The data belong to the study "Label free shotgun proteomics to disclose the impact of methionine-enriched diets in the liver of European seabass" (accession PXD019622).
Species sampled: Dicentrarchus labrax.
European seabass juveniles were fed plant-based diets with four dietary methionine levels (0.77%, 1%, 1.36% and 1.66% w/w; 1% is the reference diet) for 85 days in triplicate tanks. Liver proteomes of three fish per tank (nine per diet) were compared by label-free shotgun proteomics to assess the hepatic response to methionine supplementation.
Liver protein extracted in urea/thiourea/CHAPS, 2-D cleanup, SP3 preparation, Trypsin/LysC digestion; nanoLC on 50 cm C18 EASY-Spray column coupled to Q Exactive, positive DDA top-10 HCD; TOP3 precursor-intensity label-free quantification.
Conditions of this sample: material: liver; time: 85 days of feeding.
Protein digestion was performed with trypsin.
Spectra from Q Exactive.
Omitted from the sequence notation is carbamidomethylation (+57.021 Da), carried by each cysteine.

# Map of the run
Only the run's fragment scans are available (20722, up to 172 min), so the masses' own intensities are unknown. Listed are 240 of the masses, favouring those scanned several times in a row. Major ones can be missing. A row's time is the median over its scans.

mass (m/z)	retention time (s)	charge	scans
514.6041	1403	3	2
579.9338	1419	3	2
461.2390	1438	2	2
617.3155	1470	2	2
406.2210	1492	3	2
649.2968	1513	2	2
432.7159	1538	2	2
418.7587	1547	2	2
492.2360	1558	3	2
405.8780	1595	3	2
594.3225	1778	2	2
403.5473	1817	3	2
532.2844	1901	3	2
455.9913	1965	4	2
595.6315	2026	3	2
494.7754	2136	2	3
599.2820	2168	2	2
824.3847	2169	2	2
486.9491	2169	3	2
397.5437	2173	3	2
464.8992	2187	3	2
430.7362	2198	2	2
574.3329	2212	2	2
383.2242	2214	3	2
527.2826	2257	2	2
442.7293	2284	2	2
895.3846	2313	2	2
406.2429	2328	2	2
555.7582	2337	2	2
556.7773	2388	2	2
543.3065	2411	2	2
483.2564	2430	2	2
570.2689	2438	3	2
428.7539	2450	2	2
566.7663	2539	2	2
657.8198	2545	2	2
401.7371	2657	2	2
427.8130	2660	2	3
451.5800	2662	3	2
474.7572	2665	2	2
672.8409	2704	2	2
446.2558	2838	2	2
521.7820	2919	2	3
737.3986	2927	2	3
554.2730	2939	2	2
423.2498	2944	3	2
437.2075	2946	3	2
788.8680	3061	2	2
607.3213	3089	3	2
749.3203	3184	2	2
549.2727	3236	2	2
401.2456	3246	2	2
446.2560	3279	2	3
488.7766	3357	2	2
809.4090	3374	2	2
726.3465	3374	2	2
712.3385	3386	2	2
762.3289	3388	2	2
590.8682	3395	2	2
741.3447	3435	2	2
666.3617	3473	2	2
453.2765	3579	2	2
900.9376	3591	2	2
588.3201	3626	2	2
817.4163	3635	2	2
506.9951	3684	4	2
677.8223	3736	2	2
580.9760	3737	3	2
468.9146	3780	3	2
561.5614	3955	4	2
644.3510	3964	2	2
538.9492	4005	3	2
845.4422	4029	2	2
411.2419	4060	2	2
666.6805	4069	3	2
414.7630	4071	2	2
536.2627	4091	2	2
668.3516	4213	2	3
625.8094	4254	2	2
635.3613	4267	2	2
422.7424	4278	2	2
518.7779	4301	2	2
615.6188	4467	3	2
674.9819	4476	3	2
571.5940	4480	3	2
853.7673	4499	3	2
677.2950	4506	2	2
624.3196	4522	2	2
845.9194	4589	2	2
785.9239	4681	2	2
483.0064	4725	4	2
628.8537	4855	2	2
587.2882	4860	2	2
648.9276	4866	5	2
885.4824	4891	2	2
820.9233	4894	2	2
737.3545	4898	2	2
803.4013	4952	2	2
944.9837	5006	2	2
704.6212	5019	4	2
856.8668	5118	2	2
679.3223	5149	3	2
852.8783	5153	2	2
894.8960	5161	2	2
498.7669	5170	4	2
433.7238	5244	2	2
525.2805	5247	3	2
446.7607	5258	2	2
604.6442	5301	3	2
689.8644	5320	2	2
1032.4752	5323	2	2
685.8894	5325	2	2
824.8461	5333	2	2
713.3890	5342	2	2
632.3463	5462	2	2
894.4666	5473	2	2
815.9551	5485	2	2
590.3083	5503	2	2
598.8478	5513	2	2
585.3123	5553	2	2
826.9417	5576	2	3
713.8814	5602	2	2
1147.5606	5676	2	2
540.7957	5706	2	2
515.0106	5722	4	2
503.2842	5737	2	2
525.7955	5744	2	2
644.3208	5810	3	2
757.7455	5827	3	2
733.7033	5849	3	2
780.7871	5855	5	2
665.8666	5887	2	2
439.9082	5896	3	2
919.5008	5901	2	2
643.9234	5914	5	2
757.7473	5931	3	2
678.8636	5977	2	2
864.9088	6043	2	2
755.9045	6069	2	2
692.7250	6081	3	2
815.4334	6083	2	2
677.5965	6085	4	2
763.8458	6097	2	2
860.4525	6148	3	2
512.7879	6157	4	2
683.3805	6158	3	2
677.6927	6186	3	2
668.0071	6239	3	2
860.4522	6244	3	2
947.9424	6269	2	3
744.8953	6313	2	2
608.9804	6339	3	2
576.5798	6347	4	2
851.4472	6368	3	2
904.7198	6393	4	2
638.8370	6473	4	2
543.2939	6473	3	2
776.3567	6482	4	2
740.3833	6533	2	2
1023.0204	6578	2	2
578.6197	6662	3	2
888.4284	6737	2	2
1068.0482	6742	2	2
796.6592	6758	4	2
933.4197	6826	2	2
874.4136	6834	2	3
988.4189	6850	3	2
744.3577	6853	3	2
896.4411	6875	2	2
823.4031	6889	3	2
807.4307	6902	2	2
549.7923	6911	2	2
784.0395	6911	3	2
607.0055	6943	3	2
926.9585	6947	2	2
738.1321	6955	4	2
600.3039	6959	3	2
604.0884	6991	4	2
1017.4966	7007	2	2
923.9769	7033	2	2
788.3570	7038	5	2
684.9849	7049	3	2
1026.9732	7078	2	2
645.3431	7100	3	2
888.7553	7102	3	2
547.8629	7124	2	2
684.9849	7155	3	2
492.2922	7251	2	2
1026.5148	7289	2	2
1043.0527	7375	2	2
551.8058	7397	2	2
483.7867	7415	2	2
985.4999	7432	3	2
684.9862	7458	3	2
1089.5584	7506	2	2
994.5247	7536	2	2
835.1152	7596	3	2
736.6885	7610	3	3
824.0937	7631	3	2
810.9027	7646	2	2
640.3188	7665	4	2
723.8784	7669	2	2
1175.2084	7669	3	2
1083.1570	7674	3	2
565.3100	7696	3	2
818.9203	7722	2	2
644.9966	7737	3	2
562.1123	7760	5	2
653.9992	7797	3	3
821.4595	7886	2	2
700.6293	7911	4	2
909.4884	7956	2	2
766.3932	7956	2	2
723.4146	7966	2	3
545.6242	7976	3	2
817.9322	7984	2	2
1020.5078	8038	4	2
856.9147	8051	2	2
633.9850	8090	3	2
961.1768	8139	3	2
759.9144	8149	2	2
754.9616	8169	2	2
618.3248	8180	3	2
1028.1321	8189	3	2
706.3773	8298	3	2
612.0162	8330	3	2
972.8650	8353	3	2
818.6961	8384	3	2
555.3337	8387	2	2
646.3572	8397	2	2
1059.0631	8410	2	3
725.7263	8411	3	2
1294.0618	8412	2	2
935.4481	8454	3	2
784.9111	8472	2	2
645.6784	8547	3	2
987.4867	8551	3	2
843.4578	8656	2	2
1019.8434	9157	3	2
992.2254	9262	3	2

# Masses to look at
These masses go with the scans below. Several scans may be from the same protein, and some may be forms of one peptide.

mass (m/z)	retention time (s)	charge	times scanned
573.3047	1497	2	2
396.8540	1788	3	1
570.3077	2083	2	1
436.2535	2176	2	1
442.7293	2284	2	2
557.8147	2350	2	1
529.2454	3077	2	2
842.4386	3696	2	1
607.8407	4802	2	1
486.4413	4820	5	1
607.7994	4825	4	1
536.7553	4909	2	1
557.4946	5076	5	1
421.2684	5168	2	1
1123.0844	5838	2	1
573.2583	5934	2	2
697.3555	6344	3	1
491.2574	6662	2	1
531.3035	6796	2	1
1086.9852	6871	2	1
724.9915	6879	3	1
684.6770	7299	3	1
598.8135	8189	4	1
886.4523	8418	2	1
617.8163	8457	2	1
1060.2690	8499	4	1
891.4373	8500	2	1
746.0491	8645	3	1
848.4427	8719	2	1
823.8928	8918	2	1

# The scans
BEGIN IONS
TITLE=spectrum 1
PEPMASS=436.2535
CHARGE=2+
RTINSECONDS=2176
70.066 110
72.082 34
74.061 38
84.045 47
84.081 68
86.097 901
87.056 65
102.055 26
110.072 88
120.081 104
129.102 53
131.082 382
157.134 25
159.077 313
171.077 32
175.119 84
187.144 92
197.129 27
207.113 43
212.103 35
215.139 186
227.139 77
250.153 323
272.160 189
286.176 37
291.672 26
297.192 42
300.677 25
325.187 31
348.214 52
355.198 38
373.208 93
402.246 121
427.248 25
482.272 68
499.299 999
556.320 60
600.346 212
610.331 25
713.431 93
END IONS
Putative IDs:
#1 SALTPGGLR (99%)
Fragment annotation: 175.119 [y1] | 402.246 [y4] | 499.299 [y5] | 250.153 [y5^2] | 600.346 [y6] | 300.677 [y6^2] | 713.431 [y7] | 159.077 [b2] | 272.160 [b3] | 373.208 [b4] | 482.272 [y5-NH3] | 291.672 [y6-H2O^2] | 348.214 [y7-H2O^2] | 355.198 [b4-H2O] | 131.082 [a2] | 427.248 [precursor-H2O^2] | 187.144 [internal LT-CO] | 197.129 [internal LT-H2O] | 212.103 [internal PGG] | 215.139 [internal LT] | 286.176 [internal ALT] | 325.187 [internal PGGL] | 70.066 [imm(P)] | 74.061 [imm(T)] | 86.097 [imm(L/I)]

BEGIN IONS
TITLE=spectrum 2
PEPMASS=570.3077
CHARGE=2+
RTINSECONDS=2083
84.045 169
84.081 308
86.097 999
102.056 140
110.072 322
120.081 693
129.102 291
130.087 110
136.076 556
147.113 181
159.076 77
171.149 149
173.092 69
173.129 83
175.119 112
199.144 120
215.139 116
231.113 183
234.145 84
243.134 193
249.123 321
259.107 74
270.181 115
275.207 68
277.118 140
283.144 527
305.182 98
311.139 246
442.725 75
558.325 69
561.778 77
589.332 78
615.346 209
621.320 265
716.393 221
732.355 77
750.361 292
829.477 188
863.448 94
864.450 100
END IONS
Putative IDs:
#1 FYLTGPDAKK (99%)
Fragment annotation: 147.113 [y1] | 275.207 [y2] | 558.325 [y5] | 615.346 [y6] | 716.393 [y7] | 829.477 [y8] | 311.139 [b2] | 129.102 [y1-H2O] | 130.087 [y1-NH3] | 283.144 [a2] | 159.076 [internal TG] | 215.139 [internal LT] | 84.081 [imm(K-NH3)] | 86.097 [imm(L/I)] | 120.081 [imm(F)] | 136.076 [imm(Y)]
Probable second peptide in the scan: EFLESTQASK/2 at m/z 570.28, with 234.145 [y2] | 277.118 [b2] | 305.182 [y3] | 621.320 [y6] | 750.361 [y7] | 863.448 [y8]

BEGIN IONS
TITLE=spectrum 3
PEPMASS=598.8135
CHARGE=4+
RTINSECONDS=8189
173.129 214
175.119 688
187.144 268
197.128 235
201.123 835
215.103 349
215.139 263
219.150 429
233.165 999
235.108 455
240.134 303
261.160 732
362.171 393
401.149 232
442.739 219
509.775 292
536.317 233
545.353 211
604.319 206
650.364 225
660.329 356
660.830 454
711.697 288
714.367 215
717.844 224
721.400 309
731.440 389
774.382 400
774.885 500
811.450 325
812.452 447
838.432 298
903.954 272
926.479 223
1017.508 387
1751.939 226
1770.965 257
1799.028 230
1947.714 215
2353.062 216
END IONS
Putative IDs:
#1 IFVDIEKLDWDTAWDLTRR (90%)
Fragment annotation: 175.119 [y1] | 545.353 [y4] | 509.775 [y8^2] | 660.329 [y10^2] | 717.844 [y11^2] | 774.382 [y12^2] | 838.432 [y13^2] | 261.160 [b2] | 233.165 [a2] | 362.171 [internal FVD] | 660.830 [y10^2+i] | 774.885 [y12^2+i]
Probable second peptide in the scan: HSLLAQAFDFQTFLR/3 at m/z 598.65, with 536.317 [y4] | 650.364 [b6] | 721.400 [b7] | 811.450 [y6] | 926.479 [y7]

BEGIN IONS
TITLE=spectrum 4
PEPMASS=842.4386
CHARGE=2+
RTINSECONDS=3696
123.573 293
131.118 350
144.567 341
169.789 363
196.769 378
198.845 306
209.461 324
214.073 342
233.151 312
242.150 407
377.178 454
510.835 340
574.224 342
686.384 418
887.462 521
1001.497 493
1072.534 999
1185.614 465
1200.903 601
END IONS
Putative IDs:
#1 IQQEIANSNPLVSDR (99%)
Fragment annotation: 377.178 [y3] | 686.384 [y6] | 887.462 [y8] | 1001.497 [y9] | 1072.534 [y10] | 1185.614 [y11] | 242.150 [b2]

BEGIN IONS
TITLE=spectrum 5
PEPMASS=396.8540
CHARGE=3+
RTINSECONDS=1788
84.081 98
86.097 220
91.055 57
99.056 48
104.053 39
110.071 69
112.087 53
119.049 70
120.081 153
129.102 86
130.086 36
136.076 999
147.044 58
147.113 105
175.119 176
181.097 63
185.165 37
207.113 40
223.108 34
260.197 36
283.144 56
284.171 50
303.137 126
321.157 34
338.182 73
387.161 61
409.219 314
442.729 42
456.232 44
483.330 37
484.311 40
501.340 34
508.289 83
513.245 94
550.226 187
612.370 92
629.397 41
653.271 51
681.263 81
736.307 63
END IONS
Putative IDs:
#1 YDRDMVAYR (99%)
Fragment annotation: 175.119 [y1] | 338.182 [y2] | 409.219 [y3] | 508.289 [y4] | 513.245 [y8^2] | 550.226 [b4] | 681.263 [b5] | 321.157 [y2-NH3] | 653.271 [a5] | 387.161 [internal DRD] | 104.053 [imm(M)] | 112.087 [imm(R-NH3)] | 136.076 [imm(Y)]

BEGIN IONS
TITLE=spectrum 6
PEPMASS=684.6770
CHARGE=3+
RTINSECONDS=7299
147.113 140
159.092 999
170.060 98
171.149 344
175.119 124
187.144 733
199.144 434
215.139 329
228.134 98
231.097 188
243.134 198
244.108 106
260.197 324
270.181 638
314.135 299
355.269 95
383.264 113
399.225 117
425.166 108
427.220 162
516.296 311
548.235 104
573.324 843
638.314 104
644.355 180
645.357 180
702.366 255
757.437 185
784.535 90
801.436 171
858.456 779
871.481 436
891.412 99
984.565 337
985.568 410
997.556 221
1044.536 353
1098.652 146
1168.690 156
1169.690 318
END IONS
Putative IDs:
#1 TITEYATEVWGVEPTDLK (90%)
Fragment annotation: 147.113 [y1] | 260.197 [y2] | 573.324 [y5] | 702.366 [y6] | 801.436 [y7] | 858.456 [y8] | 1044.536 [y9] | 215.139 [b2] | 427.220 [b4-H2O] | 891.412 [b8-H2O] | 187.144 [a2] | 231.097 [internal TE] | 244.108 [internal WG] | 314.135 [internal PTD] | 159.092 [imm(W)]
Probable second peptide in the scan: VVALLNIQPMLR/2 at m/z 683.92, with 175.119 [y1] | 199.144 [b2] | 270.181 [b3] | 383.264 [b4] | 516.296 [y4] | 644.355 [y5] | 757.437 [y6] | 871.481 [y7] | 984.565 [y8] | 1168.690 [y10]

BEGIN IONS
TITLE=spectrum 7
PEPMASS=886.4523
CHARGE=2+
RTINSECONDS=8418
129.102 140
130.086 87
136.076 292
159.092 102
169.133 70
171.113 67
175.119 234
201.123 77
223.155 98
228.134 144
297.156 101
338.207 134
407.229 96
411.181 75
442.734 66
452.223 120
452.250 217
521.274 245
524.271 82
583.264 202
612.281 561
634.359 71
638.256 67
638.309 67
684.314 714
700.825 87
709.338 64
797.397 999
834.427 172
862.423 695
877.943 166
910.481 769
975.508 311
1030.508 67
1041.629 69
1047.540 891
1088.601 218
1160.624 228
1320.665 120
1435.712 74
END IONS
Putative IDs:
#1 (-17.03)-QLLNCLHIITMYNR (99%)
Fragment annotation: 175.119 [y1] | 452.223 [y3] | 583.264 [y4] | 684.314 [y5] | 797.397 [y6] | 910.481 [y7] | 1047.540 [y8] | 524.271 [y8^2] | 1160.624 [y9] | 338.207 [b3] | 452.250 [b4] | 612.281 [b5] | 862.423 [b7] | 975.508 [b8] | 1088.601 [b9] | 1030.508 [y8-NH3] | 709.338 [y11-NH3^2] | 834.427 [a7] | 877.943 [precursor-NH3^2] | 228.134 [internal LN] | 411.181 [internal CLH] | 136.076 [imm(Y)]

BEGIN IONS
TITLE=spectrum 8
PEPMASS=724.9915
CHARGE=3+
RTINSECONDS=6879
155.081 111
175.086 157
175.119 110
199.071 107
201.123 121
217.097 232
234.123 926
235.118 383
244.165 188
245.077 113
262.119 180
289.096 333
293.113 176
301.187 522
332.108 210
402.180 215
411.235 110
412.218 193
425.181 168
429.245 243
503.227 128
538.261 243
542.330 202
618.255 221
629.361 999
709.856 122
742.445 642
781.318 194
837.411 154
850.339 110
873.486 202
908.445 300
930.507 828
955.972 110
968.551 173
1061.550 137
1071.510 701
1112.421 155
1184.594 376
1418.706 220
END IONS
Putative IDs:
#1 CQLTDYSEDMGMISIQGPK (99%)
Fragment annotation: 244.165 [y2] | 301.187 [y3] | 429.245 [y4] | 542.330 [y5] | 629.361 [y6] | 742.445 [y7] | 873.486 [y8] | 930.507 [y9] | 1061.550 [y10] | 289.096 [b2] | 402.180 [b3] | 503.227 [b4] | 618.255 [b5] | 781.318 [b6] | 1112.421 [b9] | 411.235 [y4-H2O] | 412.218 [y4-NH3] | 850.339 [b7-H2O] | 155.081 [internal GP] | 201.123 [internal IS] | 245.077 [internal ED] | 332.108 [internal SED]
Probable second peptide in the scan: NFYELSPHIYALADEAYR/3 at m/z 724.69, with 175.119 [y1] | 262.119 [b2] | 425.181 [b3] | 538.261 [y4] | 837.411 [y7] | 908.445 [y8] | 1071.510 [y9] | 1184.594 [y10] | 1418.706 [y12]

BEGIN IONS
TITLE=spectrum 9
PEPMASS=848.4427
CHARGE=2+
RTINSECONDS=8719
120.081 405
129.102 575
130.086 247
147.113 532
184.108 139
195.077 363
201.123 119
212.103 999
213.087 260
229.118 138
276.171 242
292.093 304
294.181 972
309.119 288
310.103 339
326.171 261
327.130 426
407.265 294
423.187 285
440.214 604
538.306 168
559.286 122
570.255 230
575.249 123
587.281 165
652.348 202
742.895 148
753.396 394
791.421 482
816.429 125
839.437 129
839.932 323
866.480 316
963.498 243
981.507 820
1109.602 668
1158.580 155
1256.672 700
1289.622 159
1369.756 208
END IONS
Putative IDs:
#1 NPDLFKDITNMLFK (99%)
Fragment annotation: 147.113 [y1] | 294.181 [y2] | 407.265 [y3] | 538.306 [y4] | 652.348 [y5] | 753.396 [y6] | 866.480 [y7] | 981.507 [y8] | 1109.602 [y9] | 1256.672 [y10] | 1369.756 [y11] | 742.895 [y12^2] | 791.421 [y13^2] | 212.103 [b2] | 327.130 [b3] | 440.214 [b4] | 587.281 [b5] | 1158.580 [b10] | 1289.622 [b11] | 129.102 [y1-H2O] | 130.086 [y1-NH3] | 276.171 [y2-H2O] | 963.498 [y8-H2O] | 195.077 [b2-NH3] | 309.119 [b3-H2O] | 310.103 [b3-NH3] | 423.187 [b4-NH3] | 570.255 [b5-NH3] | 184.108 [a2] | 559.286 [a5] | 839.437 [precursor-H2O^2] | 839.932 [precursor-NH3^2] | 201.123 [internal DL-CO] | 213.087 [internal PD] | 229.118 [internal DL] | 326.171 [internal PDL] | 120.081 [imm(F)]

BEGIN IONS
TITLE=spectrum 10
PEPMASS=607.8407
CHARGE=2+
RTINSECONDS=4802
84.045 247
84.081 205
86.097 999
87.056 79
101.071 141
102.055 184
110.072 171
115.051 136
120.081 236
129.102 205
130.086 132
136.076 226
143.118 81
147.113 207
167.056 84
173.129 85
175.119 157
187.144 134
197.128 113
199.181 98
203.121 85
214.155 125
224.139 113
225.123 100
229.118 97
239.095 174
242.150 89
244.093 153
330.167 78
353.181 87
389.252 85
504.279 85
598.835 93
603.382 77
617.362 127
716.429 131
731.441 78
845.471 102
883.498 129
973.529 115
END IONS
Putative IDs:
#1 QLQEVLDITR (99%)
Fragment annotation: 175.119 [y1] | 389.252 [y3] | 504.279 [y4] | 617.362 [y5] | 716.429 [y6] | 845.471 [y7] | 973.529 [y8] | 242.150 [b2] | 224.139 [b2-H2O] | 225.123 [b2-NH3] | 353.181 [b3-NH3] | 101.071 [a1] | 214.155 [a2] | 598.835 [precursor-H2O^2] | 229.118 [internal EV] | 330.167 [internal DIT] | 84.045 [imm(E-H2O)] | 86.097 [imm(L/I)] | 102.055 [imm(E)]

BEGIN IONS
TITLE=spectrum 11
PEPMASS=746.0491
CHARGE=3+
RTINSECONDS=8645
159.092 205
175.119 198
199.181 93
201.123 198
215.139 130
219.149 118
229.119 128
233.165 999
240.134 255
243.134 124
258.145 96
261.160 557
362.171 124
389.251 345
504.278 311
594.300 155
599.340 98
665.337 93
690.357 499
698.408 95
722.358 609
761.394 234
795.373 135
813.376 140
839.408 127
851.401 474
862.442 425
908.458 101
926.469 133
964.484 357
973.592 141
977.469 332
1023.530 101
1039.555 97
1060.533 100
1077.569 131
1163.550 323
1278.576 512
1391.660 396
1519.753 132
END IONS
Compared with scan 3, this peptide measures about 156.10 Da lighter. Shared peaks include scan 3's b2 and y1. Moved by the same mass: scan 3's y4 to 389.251 (y3 here).
Putative IDs:
#1 IFVDIEKLDWDTAWDLTR (99%)
Fragment annotation: 175.119 [y1] | 389.251 [y3] | 504.278 [y4] | 690.357 [y5] | 761.394 [y6] | 862.442 [y7] | 977.469 [y8] | 1163.550 [y9] | 1278.576 [y10] | 1391.660 [y11] | 1519.753 [y12] | 261.160 [b2] | 233.165 [a2] | 201.123 [internal DI-CO] | 215.139 [internal LT] | 229.119 [internal DI] | 240.134 [internal EK-H2O] | 243.134 [internal IE] | 258.145 [internal EK] | 362.171 [internal FVD] | 159.092 [imm(W)]

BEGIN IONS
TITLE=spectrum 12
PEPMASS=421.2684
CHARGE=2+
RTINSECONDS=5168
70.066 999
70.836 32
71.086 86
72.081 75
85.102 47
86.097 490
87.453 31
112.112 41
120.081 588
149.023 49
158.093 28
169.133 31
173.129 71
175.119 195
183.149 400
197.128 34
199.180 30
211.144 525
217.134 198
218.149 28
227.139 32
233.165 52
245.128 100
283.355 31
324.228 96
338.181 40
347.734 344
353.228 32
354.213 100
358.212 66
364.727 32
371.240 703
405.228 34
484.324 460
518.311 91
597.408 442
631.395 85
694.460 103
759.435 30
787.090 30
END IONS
Putative IDs:
#1 FPLIPVR (99%)
Fragment annotation: 175.119 [y1] | 371.240 [y3] | 484.324 [y4] | 597.408 [y5] | 694.460 [y6] | 347.734 [y6^2] | 245.128 [b2] | 358.212 [b3] | 158.093 [y1-NH3] | 353.228 [y3-H2O] | 354.213 [y3-NH3] | 217.134 [a2] | 169.133 [internal PV-CO] | 183.149 [internal PL-CO] | 197.128 [internal PV] | 211.144 [internal PL] | 324.228 [internal PLI] | 70.066 [imm(P)] | 72.081 [imm(V)] | 86.097 [imm(L/I)] | 120.081 [imm(F)]

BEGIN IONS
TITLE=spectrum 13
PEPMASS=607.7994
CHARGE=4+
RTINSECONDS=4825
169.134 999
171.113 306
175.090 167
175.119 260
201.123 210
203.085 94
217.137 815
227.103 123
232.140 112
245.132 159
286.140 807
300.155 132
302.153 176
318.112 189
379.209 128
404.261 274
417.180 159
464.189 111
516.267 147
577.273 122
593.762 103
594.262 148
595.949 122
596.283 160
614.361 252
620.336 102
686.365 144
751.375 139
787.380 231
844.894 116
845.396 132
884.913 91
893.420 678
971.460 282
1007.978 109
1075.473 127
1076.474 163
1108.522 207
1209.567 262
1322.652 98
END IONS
Putative IDs:
#1 IMGLDLPDGGHLTHGYMTDTKR (99%)
Fragment annotation: 175.119 [y1] | 404.261 [y3] | 620.336 [y5] | 751.375 [y6] | 971.460 [y8] | 1108.522 [y9] | 1209.567 [y10] | 1322.652 [y11] | 787.380 [y14^2] | 844.894 [y15^2] | 893.420 [y16^2] | 595.949 [y16^3] | 245.132 [b2] | 302.153 [b3] | 596.283 [y10-H2O^2] | 884.913 [y16-NH3^2] | 217.137 [a2] | 171.113 [internal GL] | 286.140 [internal GLD] | 417.180 [internal MGLD] | 464.189 [internal PDGGH] | 577.273 [internal PDGGHL] | 845.396 [y15^2+i]

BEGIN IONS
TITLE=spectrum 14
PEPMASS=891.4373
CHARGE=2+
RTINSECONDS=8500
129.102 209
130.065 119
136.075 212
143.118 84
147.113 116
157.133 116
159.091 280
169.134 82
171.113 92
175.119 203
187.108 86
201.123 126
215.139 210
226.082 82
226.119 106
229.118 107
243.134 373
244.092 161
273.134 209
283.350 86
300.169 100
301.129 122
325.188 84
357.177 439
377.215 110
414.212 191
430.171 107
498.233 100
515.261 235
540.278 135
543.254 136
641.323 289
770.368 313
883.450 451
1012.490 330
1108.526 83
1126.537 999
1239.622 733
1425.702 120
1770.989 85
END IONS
Putative IDs:
#1 LENWLNELETYTTR (99%)
Fragment annotation: 175.119 [y1] | 377.215 [y3] | 540.278 [y4] | 641.323 [y5] | 883.450 [y7] | 1126.537 [y9] | 1239.622 [y10] | 1425.702 [y11] | 243.134 [b2] | 357.177 [b3] | 543.254 [b4] | 498.233 [y8-NH3^2] | 1108.526 [y9-H2O] | 215.139 [a2] | 515.261 [a4] | 226.082 [internal EN-H2O] | 244.092 [internal EN] | 273.134 [internal NW-CO] | 300.169 [internal WL] | 301.129 [internal NW] | 414.212 [internal NWL] | 430.171 [internal ENW] | 136.075 [imm(Y)] | 159.091 [imm(W)]

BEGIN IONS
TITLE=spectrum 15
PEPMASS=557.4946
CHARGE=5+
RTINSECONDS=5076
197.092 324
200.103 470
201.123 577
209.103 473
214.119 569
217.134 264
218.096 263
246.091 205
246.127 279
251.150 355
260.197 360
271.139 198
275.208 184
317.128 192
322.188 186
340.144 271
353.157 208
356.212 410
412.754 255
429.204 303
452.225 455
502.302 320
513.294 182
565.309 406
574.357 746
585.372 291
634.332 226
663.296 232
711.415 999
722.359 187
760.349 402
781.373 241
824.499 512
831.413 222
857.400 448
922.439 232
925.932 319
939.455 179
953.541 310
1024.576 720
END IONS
Putative IDs:
#1 VNMAHLCIVGSHAVNGVAEIHSNIIK (90%)
Fragment annotation: 260.197 [y2] | 574.357 [y5] | 711.415 [y6] | 356.212 [y6^2] | 824.499 [y7] | 412.754 [y7^2] | 953.541 [y8] | 1024.576 [y9] | 214.119 [b2] | 939.455 [b8] | 197.092 [b2-NH3] | 209.103 [internal AH] | 218.096 [internal NM-CO] | 246.091 [internal NM] | 251.150 [internal HL] | 271.139 [internal VNG] | 317.128 [internal NMA] | 322.188 [internal AHL] | 340.144 [internal MAH] | 353.157 [internal GSHA] | 452.225 [internal IHSN]

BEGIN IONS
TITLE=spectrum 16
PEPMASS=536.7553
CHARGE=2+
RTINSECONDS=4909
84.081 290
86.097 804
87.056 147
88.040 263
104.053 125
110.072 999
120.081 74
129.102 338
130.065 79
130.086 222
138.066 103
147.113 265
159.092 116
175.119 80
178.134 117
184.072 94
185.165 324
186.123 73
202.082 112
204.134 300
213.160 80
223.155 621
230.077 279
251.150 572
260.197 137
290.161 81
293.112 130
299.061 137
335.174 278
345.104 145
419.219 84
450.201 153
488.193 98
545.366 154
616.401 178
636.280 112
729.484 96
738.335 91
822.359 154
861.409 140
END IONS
Putative IDs:
#1 HLWWDMGK (99%)
Fragment annotation: 147.113 [y1] | 204.134 [y2] | 335.174 [y3] | 450.201 [y4] | 636.280 [y5] | 822.359 [y6] | 251.150 [b2] | 738.335 [b5] | 129.102 [y1-H2O] | 130.086 [y1-NH3] | 186.123 [y2-H2O] | 419.219 [b3-H2O] | 223.155 [a2] | 488.193 [internal WWD] | 84.081 [imm(K-NH3)] | 86.097 [imm(L/I)] | 88.040 [imm(D)] | 104.053 [imm(M)] | 110.072 [imm(H)] | 159.092 [imm(W)]
Probable second peptide in the scan: NDDLATAILK/2 at m/z 537.30, with 230.077 [b2] | 260.197 [y2] | 345.104 [b3] | 545.366 [y5] | 616.401 [y6] | 729.484 [y7]

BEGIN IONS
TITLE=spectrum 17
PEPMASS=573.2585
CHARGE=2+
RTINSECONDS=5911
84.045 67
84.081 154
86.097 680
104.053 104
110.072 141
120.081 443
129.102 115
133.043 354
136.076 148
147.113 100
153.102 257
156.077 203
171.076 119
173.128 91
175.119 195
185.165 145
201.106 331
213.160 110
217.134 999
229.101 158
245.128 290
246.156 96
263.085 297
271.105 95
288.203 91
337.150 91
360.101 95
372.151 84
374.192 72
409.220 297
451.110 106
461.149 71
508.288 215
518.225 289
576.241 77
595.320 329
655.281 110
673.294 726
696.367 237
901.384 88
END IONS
Putative IDs:
#1 PFPMPGFTDH (99%)
Fragment annotation: 156.077 [y1] | 271.105 [y2] | 372.151 [y3] | 576.241 [y5] | 673.294 [y6] | 337.150 [y6^2] | 901.384 [y8] | 245.128 [b2] | 655.281 [y6-H2O] | 217.134 [a2] | 518.225 [internal PGFTD] | 104.053 [imm(M)] | 110.072 [imm(H)] | 120.081 [imm(F)]

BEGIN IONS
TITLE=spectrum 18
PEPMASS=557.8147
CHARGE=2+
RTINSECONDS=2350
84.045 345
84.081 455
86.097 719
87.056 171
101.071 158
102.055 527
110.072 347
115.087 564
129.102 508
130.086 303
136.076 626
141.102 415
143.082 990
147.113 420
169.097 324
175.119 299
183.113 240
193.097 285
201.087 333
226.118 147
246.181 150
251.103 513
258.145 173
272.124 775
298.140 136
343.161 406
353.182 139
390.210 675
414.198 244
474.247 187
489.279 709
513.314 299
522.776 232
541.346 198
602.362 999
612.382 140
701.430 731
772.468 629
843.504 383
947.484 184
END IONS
Putative IDs:
#1 AAEAAVLVSQR (99%)
Fragment annotation: 175.119 [y1] | 390.210 [y3] | 489.279 [y4] | 602.362 [y5] | 701.430 [y6] | 772.468 [y7] | 843.504 [y8] | 143.082 [b2] | 272.124 [b3] | 343.161 [b4] | 414.198 [b5] | 115.087 [a2] | 201.087 [internal AE] | 84.045 [imm(E-H2O)] | 86.097 [imm(L/I)] | 101.071 [imm(Q)] | 102.055 [imm(E)]

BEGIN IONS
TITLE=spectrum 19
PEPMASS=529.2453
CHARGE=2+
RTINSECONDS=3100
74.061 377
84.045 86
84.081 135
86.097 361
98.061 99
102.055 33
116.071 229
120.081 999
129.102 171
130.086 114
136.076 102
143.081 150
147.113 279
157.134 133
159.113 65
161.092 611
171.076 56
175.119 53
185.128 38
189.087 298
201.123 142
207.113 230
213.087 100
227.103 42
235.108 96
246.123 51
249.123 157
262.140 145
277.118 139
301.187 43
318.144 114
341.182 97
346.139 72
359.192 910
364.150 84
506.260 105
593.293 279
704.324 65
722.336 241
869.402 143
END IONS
Putative IDs:
#1 TSFESFPDK (99%)
Fragment annotation: 147.113 [y1] | 262.140 [y2] | 359.192 [y3] | 506.260 [y4] | 593.293 [y5] | 722.336 [y6] | 869.402 [y7] | 189.087 [b2] | 129.102 [y1-H2O] | 130.086 [y1-NH3] | 341.182 [y3-H2O] | 704.324 [y6-H2O] | 171.076 [b2-H2O] | 318.144 [b3-H2O] | 74.061 [a1] | 161.092 [a2] | 207.113 [internal SF-CO] | 213.087 [internal PD] | 235.108 [internal SF] | 249.123 [internal FE-CO] | 277.118 [internal FE] | 346.139 [internal SFE-H2O] | 364.150 [internal SFE] | 84.045 [imm(E-H2O)] | 84.081 [imm(K-NH3)] | 102.055 [imm(E)] | 120.081 [imm(F)]

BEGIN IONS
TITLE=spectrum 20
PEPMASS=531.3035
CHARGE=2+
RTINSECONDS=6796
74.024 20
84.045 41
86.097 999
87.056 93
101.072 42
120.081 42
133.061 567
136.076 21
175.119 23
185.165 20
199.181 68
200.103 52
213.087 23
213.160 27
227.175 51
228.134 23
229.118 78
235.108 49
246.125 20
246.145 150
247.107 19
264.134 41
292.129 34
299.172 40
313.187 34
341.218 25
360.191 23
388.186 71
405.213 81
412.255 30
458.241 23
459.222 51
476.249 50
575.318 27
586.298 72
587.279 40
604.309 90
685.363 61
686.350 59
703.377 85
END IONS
Putative IDs:
#1 QYIAQVLLN (99%)
Fragment annotation: 133.061 [y1] | 246.145 [y2] | 292.129 [b2] | 405.213 [b3] | 476.249 [b4] | 604.309 [b5] | 703.377 [b6] | 228.134 [y2-H2O] | 229.118 [y2-NH3] | 341.218 [y3-H2O] | 388.186 [b3-NH3] | 458.241 [b4-H2O] | 459.222 [b4-NH3] | 586.298 [b5-H2O] | 587.279 [b5-NH3] | 685.363 [b6-H2O] | 686.350 [b6-NH3] | 101.072 [a1] | 264.134 [a2] | 185.165 [internal VL-CO] | 199.181 [internal LL-CO] | 200.103 [internal AQ] | 213.160 [internal VL] | 227.175 [internal LL] | 299.172 [internal AQV] | 313.187 [internal IAQ] | 412.255 [internal IAQV] | 84.045 [imm(Q-NH3)] | 86.097 [imm(L/I)] | 87.056 [imm(N)] | 136.076 [imm(Y)]

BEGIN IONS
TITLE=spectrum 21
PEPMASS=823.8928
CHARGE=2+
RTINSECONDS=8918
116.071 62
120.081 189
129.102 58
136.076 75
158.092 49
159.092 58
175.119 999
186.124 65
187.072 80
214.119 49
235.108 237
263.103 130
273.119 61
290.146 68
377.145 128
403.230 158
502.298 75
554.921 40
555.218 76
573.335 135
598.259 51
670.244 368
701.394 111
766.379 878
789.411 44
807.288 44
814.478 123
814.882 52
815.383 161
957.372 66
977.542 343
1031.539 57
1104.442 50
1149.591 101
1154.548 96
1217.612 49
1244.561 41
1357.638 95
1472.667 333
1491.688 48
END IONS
Putative IDs: no reliable match

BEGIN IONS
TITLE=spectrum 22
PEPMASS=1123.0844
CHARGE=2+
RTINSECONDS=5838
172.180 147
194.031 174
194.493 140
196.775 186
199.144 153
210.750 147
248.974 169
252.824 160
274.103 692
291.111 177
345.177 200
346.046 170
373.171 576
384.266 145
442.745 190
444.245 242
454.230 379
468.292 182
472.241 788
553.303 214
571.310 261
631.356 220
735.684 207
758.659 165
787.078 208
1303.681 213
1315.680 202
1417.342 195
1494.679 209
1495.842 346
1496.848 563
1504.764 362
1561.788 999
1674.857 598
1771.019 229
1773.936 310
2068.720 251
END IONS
Putative IDs:
#1 SADVVVIGGGSLGCQTIYHLAK (90%)
Fragment annotation: 468.292 [y4] | 631.356 [y5] | 1303.681 [y11] | 1504.764 [y14] | 1561.788 [y15] | 1674.857 [y16] | 1773.936 [y17] | 274.103 [b3] | 373.171 [b4] | 472.241 [b5] | 571.310 [b6] | 454.230 [b5-H2O] | 553.303 [b6-H2O] | 345.177 [a4] | 444.245 [a5] | 199.144 [internal VV]

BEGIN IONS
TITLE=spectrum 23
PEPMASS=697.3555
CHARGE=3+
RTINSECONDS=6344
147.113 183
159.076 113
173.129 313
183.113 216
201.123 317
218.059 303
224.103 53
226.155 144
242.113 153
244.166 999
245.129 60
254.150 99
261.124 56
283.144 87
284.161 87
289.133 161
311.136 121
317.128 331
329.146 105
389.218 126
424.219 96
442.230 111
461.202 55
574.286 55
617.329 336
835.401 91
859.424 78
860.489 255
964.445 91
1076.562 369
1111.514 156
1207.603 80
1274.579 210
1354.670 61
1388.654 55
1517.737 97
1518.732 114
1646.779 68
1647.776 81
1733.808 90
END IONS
Putative IDs:
#1 ISATSIYFESMPYKLDPK (90%)
Fragment annotation: 147.113 [y1] | 244.166 [y2] | 860.489 [y7] | 1207.603 [y10] | 1354.670 [y11] | 1517.737 [y12] | 859.424 [y14^2] | 201.123 [b2] | 226.155 [y2-H2O] | 183.113 [b2-H2O] | 254.150 [b3-H2O] | 442.230 [b5-H2O] | 173.129 [a2] | 159.076 [internal SA] | 261.124 [internal PY] | 389.218 [internal PYK] | 617.329 [internal PYKLD] | 1518.732 [y12+i]

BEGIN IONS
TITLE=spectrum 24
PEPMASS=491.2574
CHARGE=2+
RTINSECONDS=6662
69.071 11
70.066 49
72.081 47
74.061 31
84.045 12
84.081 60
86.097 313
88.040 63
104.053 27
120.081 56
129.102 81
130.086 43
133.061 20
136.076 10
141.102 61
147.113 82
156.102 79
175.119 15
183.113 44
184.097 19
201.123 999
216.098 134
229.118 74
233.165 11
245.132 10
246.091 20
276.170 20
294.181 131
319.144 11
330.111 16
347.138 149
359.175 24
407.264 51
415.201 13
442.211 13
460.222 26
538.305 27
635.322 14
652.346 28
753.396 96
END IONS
Relative to scan 9, the neutral mass is about 714.37 Da lighter. Shared peaks include scan 9's y1, y2, y3, y4, y5 and y6.
Putative IDs:
#1 DITNMLFK (99%)
Fragment annotation: 147.113 [y1] | 294.181 [y2] | 407.264 [y3] | 538.305 [y4] | 652.346 [y5] | 753.396 [y6] | 229.118 [b2] | 129.102 [y1-H2O] | 130.086 [y1-NH3] | 276.170 [y2-H2O] | 635.322 [y5-NH3] | 88.040 [a1] | 201.123 [a2] | 216.098 [internal TN] | 245.132 [internal ML] | 246.091 [internal NM] | 347.138 [internal TNM] | 359.175 [internal NML] | 460.222 [internal ITNM] | 74.061 [imm(T)] | 84.081 [imm(K-NH3)] | 86.097 [imm(L/I)] | 104.053 [imm(M)] | 120.081 [imm(F)]

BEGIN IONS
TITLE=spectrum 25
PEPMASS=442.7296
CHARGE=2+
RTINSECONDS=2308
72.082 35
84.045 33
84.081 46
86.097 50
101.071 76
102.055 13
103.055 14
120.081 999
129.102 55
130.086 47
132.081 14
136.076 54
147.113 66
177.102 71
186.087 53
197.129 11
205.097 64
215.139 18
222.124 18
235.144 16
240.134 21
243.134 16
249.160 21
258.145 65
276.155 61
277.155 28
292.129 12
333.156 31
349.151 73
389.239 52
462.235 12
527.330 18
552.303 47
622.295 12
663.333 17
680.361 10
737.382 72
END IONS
Putative IDs:
#1 FGQYLEK (99%)
Fragment annotation: 147.113 [y1] | 276.155 [y2] | 389.239 [y3] | 552.303 [y4] | 680.361 [y5] | 737.382 [y6] | 205.097 [b2] | 333.156 [b3] | 129.102 [y1-H2O] | 130.086 [y1-NH3] | 258.145 [y2-H2O] | 663.333 [y5-NH3] | 177.102 [a2] | 186.087 [internal GQ] | 215.139 [internal LE-CO] | 243.134 [internal LE] | 249.160 [internal YL-CO] | 277.155 [internal YL] | 292.129 [internal QY] | 349.151 [internal GQY] | 462.235 [internal GQYL] | 84.045 [imm(E-H2O)] | 84.081 [imm(K-NH3)] | 86.097 [imm(L/I)] | 101.071 [imm(Q)] | 102.055 [imm(E)] | 120.081 [imm(F)] | 136.076 [imm(Y)]

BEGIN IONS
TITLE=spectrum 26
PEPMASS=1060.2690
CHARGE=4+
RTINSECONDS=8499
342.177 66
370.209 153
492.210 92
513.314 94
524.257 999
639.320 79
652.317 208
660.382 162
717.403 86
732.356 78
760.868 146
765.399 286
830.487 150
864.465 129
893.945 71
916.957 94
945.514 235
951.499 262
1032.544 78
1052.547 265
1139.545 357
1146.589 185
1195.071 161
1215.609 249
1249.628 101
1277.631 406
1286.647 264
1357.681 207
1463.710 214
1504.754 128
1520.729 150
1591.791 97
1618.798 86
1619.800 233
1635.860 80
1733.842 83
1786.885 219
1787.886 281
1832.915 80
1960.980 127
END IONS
Putative IDs:
#1 RALTAFGLDSNMWGVNVQPYSGSPANFAAYTSVLQPHDR (99%)
Fragment annotation: 524.257 [y4] | 652.317 [y5] | 765.399 [y6] | 864.465 [y7] | 951.499 [y8] | 1052.547 [y9] | 1215.609 [y10] | 1286.647 [y11] | 1357.681 [y12] | 1504.754 [y13] | 1618.798 [y14] | 1786.885 [y16] | 893.945 [y16^2] | 1139.545 [y21^2] | 513.314 [b5] | 660.382 [b6] | 717.403 [b7] | 830.487 [b8] | 945.514 [b9] | 1032.544 [b10] | 1146.589 [b11] | 1277.631 [b12] | 639.320 [b12^2] | 1463.710 [b13] | 732.356 [b13^2] | 1520.729 [b14] | 760.868 [b14^2] | 1619.800 [b15] | 1733.842 [b16] | 1832.915 [b17] | 916.957 [b17^2] | 1960.980 [b18] | 1195.071 [y22-NH3^2] | 1249.628 [a12] | 342.177 [internal NVQ] | 370.209 [internal GVNV] | 492.210 [internal PYSGS] | 1787.886 [y16+i]

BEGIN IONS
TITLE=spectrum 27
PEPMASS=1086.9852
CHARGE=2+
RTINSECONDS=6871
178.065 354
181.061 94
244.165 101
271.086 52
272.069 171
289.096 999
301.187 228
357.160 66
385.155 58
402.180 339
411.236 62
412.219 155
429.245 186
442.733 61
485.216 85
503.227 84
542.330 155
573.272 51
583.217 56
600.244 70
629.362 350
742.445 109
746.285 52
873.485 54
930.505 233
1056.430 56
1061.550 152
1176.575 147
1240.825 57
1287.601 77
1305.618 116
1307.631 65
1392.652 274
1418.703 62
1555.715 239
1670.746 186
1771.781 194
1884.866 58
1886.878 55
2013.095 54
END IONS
The same neutral mass as scan 8, in a different charge state and at about the same time. Shared peaks include scan 8's y3, y4, y5, y6, y7, y8, y9 and y10.
Putative IDs:
#1 CQLTDYSEDMGMISIQGPK (99%)
Fragment annotation: 244.165 [y2] | 301.187 [y3] | 429.245 [y4] | 542.330 [y5] | 629.362 [y6] | 742.445 [y7] | 873.485 [y8] | 930.505 [y9] | 1061.550 [y10] | 1176.575 [y11] | 1305.618 [y12] | 1392.652 [y13] | 1555.715 [y14] | 1670.746 [y15] | 1771.781 [y16] | 1884.866 [y17] | 289.096 [b2] | 402.180 [b3] | 503.227 [b4] | 411.236 [y4-H2O] | 412.219 [y4-NH3] | 1287.601 [y12-H2O] | 271.086 [b2-H2O] | 272.069 [b2-NH3] | 385.155 [b3-NH3] | 485.216 [b4-H2O] | 600.244 [b5-H2O]

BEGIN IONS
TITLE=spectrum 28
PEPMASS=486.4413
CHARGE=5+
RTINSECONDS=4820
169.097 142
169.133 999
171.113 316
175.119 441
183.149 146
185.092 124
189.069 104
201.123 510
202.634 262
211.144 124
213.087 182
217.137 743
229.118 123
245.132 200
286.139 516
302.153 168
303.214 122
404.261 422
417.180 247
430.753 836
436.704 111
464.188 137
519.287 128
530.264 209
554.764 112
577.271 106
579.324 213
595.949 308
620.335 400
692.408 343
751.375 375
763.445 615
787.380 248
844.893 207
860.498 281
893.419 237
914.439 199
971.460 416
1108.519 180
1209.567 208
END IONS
Same neutral mass as scan 13, at another charge and at about the same time. The peaks in common include that scan's y6, y8, y9, y10, y14^2, y15^2, y16^2 and y16^3.
Putative IDs:
#1 IMGLDLPDGGHLTHGYMTDTKR (99%)
Fragment annotation: 175.119 [y1] | 303.214 [y2] | 404.261 [y3] | 202.634 [y3^2] | 519.287 [y4] | 620.335 [y5] | 751.375 [y6] | 914.439 [y7] | 971.460 [y8] | 1108.519 [y9] | 554.764 [y9^2] | 1209.567 [y10] | 787.380 [y14^2] | 844.893 [y15^2] | 893.419 [y16^2] | 595.949 [y16^3] | 245.132 [b2] | 302.153 [b3] | 530.264 [b5] | 217.137 [a2] | 171.113 [internal GL] | 183.149 [internal LP-CO] | 185.092 [internal PD-CO] | 189.069 [internal MG] | 201.123 [internal LD-CO] | 211.144 [internal LP] | 213.087 [internal PD] | 229.118 [internal LD] | 286.139 [internal GLD] | 417.180 [internal MGLD] | 464.188 [internal PDGGH] | 577.271 [internal PDGGHL]

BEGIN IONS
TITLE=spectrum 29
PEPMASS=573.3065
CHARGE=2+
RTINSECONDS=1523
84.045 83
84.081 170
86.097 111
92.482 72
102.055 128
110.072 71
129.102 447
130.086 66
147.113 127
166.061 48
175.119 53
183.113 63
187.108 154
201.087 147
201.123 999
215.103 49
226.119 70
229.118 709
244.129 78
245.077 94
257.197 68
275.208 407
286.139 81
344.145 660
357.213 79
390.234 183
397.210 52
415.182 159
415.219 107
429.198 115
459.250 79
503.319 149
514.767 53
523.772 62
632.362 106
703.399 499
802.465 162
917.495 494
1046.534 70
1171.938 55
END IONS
Putative IDs:
#1 VEDVAELDKK (98%)
Fragment annotation: 147.113 [y1] | 275.208 [y2] | 390.234 [y3] | 503.319 [y4] | 632.362 [y5] | 703.399 [y6] | 802.465 [y7] | 917.495 [y8] | 459.250 [y8^2] | 1046.534 [y9] | 523.772 [y9^2] | 229.118 [b2] | 344.145 [b3] | 129.102 [y1-H2O] | 130.086 [y1-NH3] | 257.197 [y2-H2O] | 514.767 [y9-H2O^2] | 201.123 [a2] | 187.108 [internal DV-CO] | 201.087 [internal AE] | 215.103 [internal DV] | 244.129 [internal DK] | 245.077 [internal ED] | 286.139 [internal DVA] | 357.213 [internal LDK] | 415.182 [internal EDVA] | 429.198 [internal AELD] | 84.045 [imm(E-H2O)] | 84.081 [imm(K-NH3)] | 86.097 [imm(L/I)] | 102.055 [imm(E)]

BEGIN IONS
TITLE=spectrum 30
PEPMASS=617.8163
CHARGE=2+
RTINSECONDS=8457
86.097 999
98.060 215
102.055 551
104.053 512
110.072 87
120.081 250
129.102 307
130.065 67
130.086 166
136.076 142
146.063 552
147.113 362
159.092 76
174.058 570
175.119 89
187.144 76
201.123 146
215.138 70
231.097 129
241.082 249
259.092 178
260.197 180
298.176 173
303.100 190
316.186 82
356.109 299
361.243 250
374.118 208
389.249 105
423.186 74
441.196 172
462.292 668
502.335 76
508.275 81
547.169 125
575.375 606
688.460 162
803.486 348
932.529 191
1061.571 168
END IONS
Putative IDs:
#1 (+42.01)-MEEDILTTLK (99%)
Fragment annotation: 147.113 [y1] | 260.197 [y2] | 361.243 [y3] | 462.292 [y4] | 575.375 [y5] | 688.460 [y6] | 803.486 [y7] | 932.529 [y8] | 1061.571 [y9] | 174.058 [b1] | 303.100 [b2] | 547.169 [b4] | 129.102 [y1-H2O] | 130.086 [y1-NH3] | 146.063 [a1] | 187.144 [internal LT-CO] | 215.138 [internal LT] | 231.097 [internal EE-CO] | 241.082 [internal EE-H2O] | 259.092 [internal EE] | 298.176 [internal LTT-H2O] | 316.186 [internal LTT] | 356.109 [internal EED-H2O] | 374.118 [internal EED] | 86.097 [imm(L/I)] | 102.055 [imm(E)] | 104.053 [imm(M)]

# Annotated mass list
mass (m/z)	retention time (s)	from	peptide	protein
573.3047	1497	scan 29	VEDVAELDKK	pygl
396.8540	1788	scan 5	YDRDMVAYR	hmgb2b
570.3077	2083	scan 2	FYLTGPDAKK	sardh
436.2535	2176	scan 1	SALTPGGLR	glycine hydroxymethyltransferase (A0A8C4H6A7)
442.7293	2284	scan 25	FGQYLEK	pygl
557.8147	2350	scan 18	AAEAAVLVSQR	si:dkey-40c11.2
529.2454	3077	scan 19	TSFESFPDK	pygl
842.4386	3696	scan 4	IQQEIANSNPLVSDR	Ubiquitin thioesterase (A0A8C4IJ59)
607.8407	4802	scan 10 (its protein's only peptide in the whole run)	QLQEVLDITR	ppip5k1a (rests on one peptide)
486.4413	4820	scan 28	IMGLDLPDGGHLTHGYMTDTKR	glycine hydroxymethyltransferase (A0A8C4H6A7)
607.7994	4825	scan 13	IMGLDLPDGGHLTHGYMTDTKR	glycine hydroxymethyltransferase (A0A8C4H6A7)
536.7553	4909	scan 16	HLWWDMGK	SDHC
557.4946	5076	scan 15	VNMAHLCIVGSHAVNGVAEIHSNIIK	pygl
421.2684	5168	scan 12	FPLIPVR	SULT1C1
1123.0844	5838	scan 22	SADVVVIGGGSLGCQTIYHLAK	sardh
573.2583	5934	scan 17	PFPMPGFTDH	glycine hydroxymethyltransferase (A0A8C4H6A7)
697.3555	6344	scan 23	ISATSIYFESMPYKLDPK	glycine hydroxymethyltransferase (A0A8C4H6A7)
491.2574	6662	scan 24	DITNMLFK	pygl
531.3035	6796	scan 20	QYIAQVLLN	glycine hydroxymethyltransferase (A0A8C4H6A7)
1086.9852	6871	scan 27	CQLTDYSEDMGMISIQGPK	sardh
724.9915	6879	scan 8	CQLTDYSEDMGMISIQGPK	sardh
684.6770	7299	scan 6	TITEYATEVWGVEPTDLK	pygl
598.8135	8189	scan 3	IFVDIEKLDWDTAWDLTRR	pygl
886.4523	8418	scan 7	(-17.03)-QLLNCLHIITMYNR	pygl
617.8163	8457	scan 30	(+42.01)-MEEDILTTLK	RAB18
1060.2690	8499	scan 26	RALTAFGLDSNMWGVNVQPYSGSPANFAAYTSVLQPHDR	glycine hydroxymethyltransferase (A0A8C4H6A7)
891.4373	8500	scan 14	LENWLNELETYTTR	a variant or close relative of RAB18
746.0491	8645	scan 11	IFVDIEKLDWDTAWDLTR	pygl
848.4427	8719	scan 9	NPDLFKDITNMLFK	pygl
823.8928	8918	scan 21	unassigned	-

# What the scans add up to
- Scans 1, 13, 17, 20, 23, 26 and 28: 6 peptides of glycine hydroxymethyltransferase (LOC127377667, A0A8C4H6A7). These scans cover residues 121-199, 347-355, 415-423 and 493-502 of its 502 residues.
- Scans 2, 8, 22 and 27: 3 peptides of Sarcosine dehydrogenase, mitochondrial (sardh, A0A8C4IHZ6). These scans cover residues 63-84, 576-585 and 668-686 of its 916 residues.
- Scans 3, 6, 7, 9, 11, 15, 19, 24, 25 and 29: 10 peptides of Alpha-1,4 glucan phosphorylase (pygl, A0A8C4IMS3). These scans cover residues 362-370, 390-408, 477-502, 583-589, 614-627, 753-762, 792-805 and 854-871 of its 892 residues.
- Scans 14 and 30: 2 peptides of small monomeric GTPase (RAB18, E6ZI64) or of its close relatives.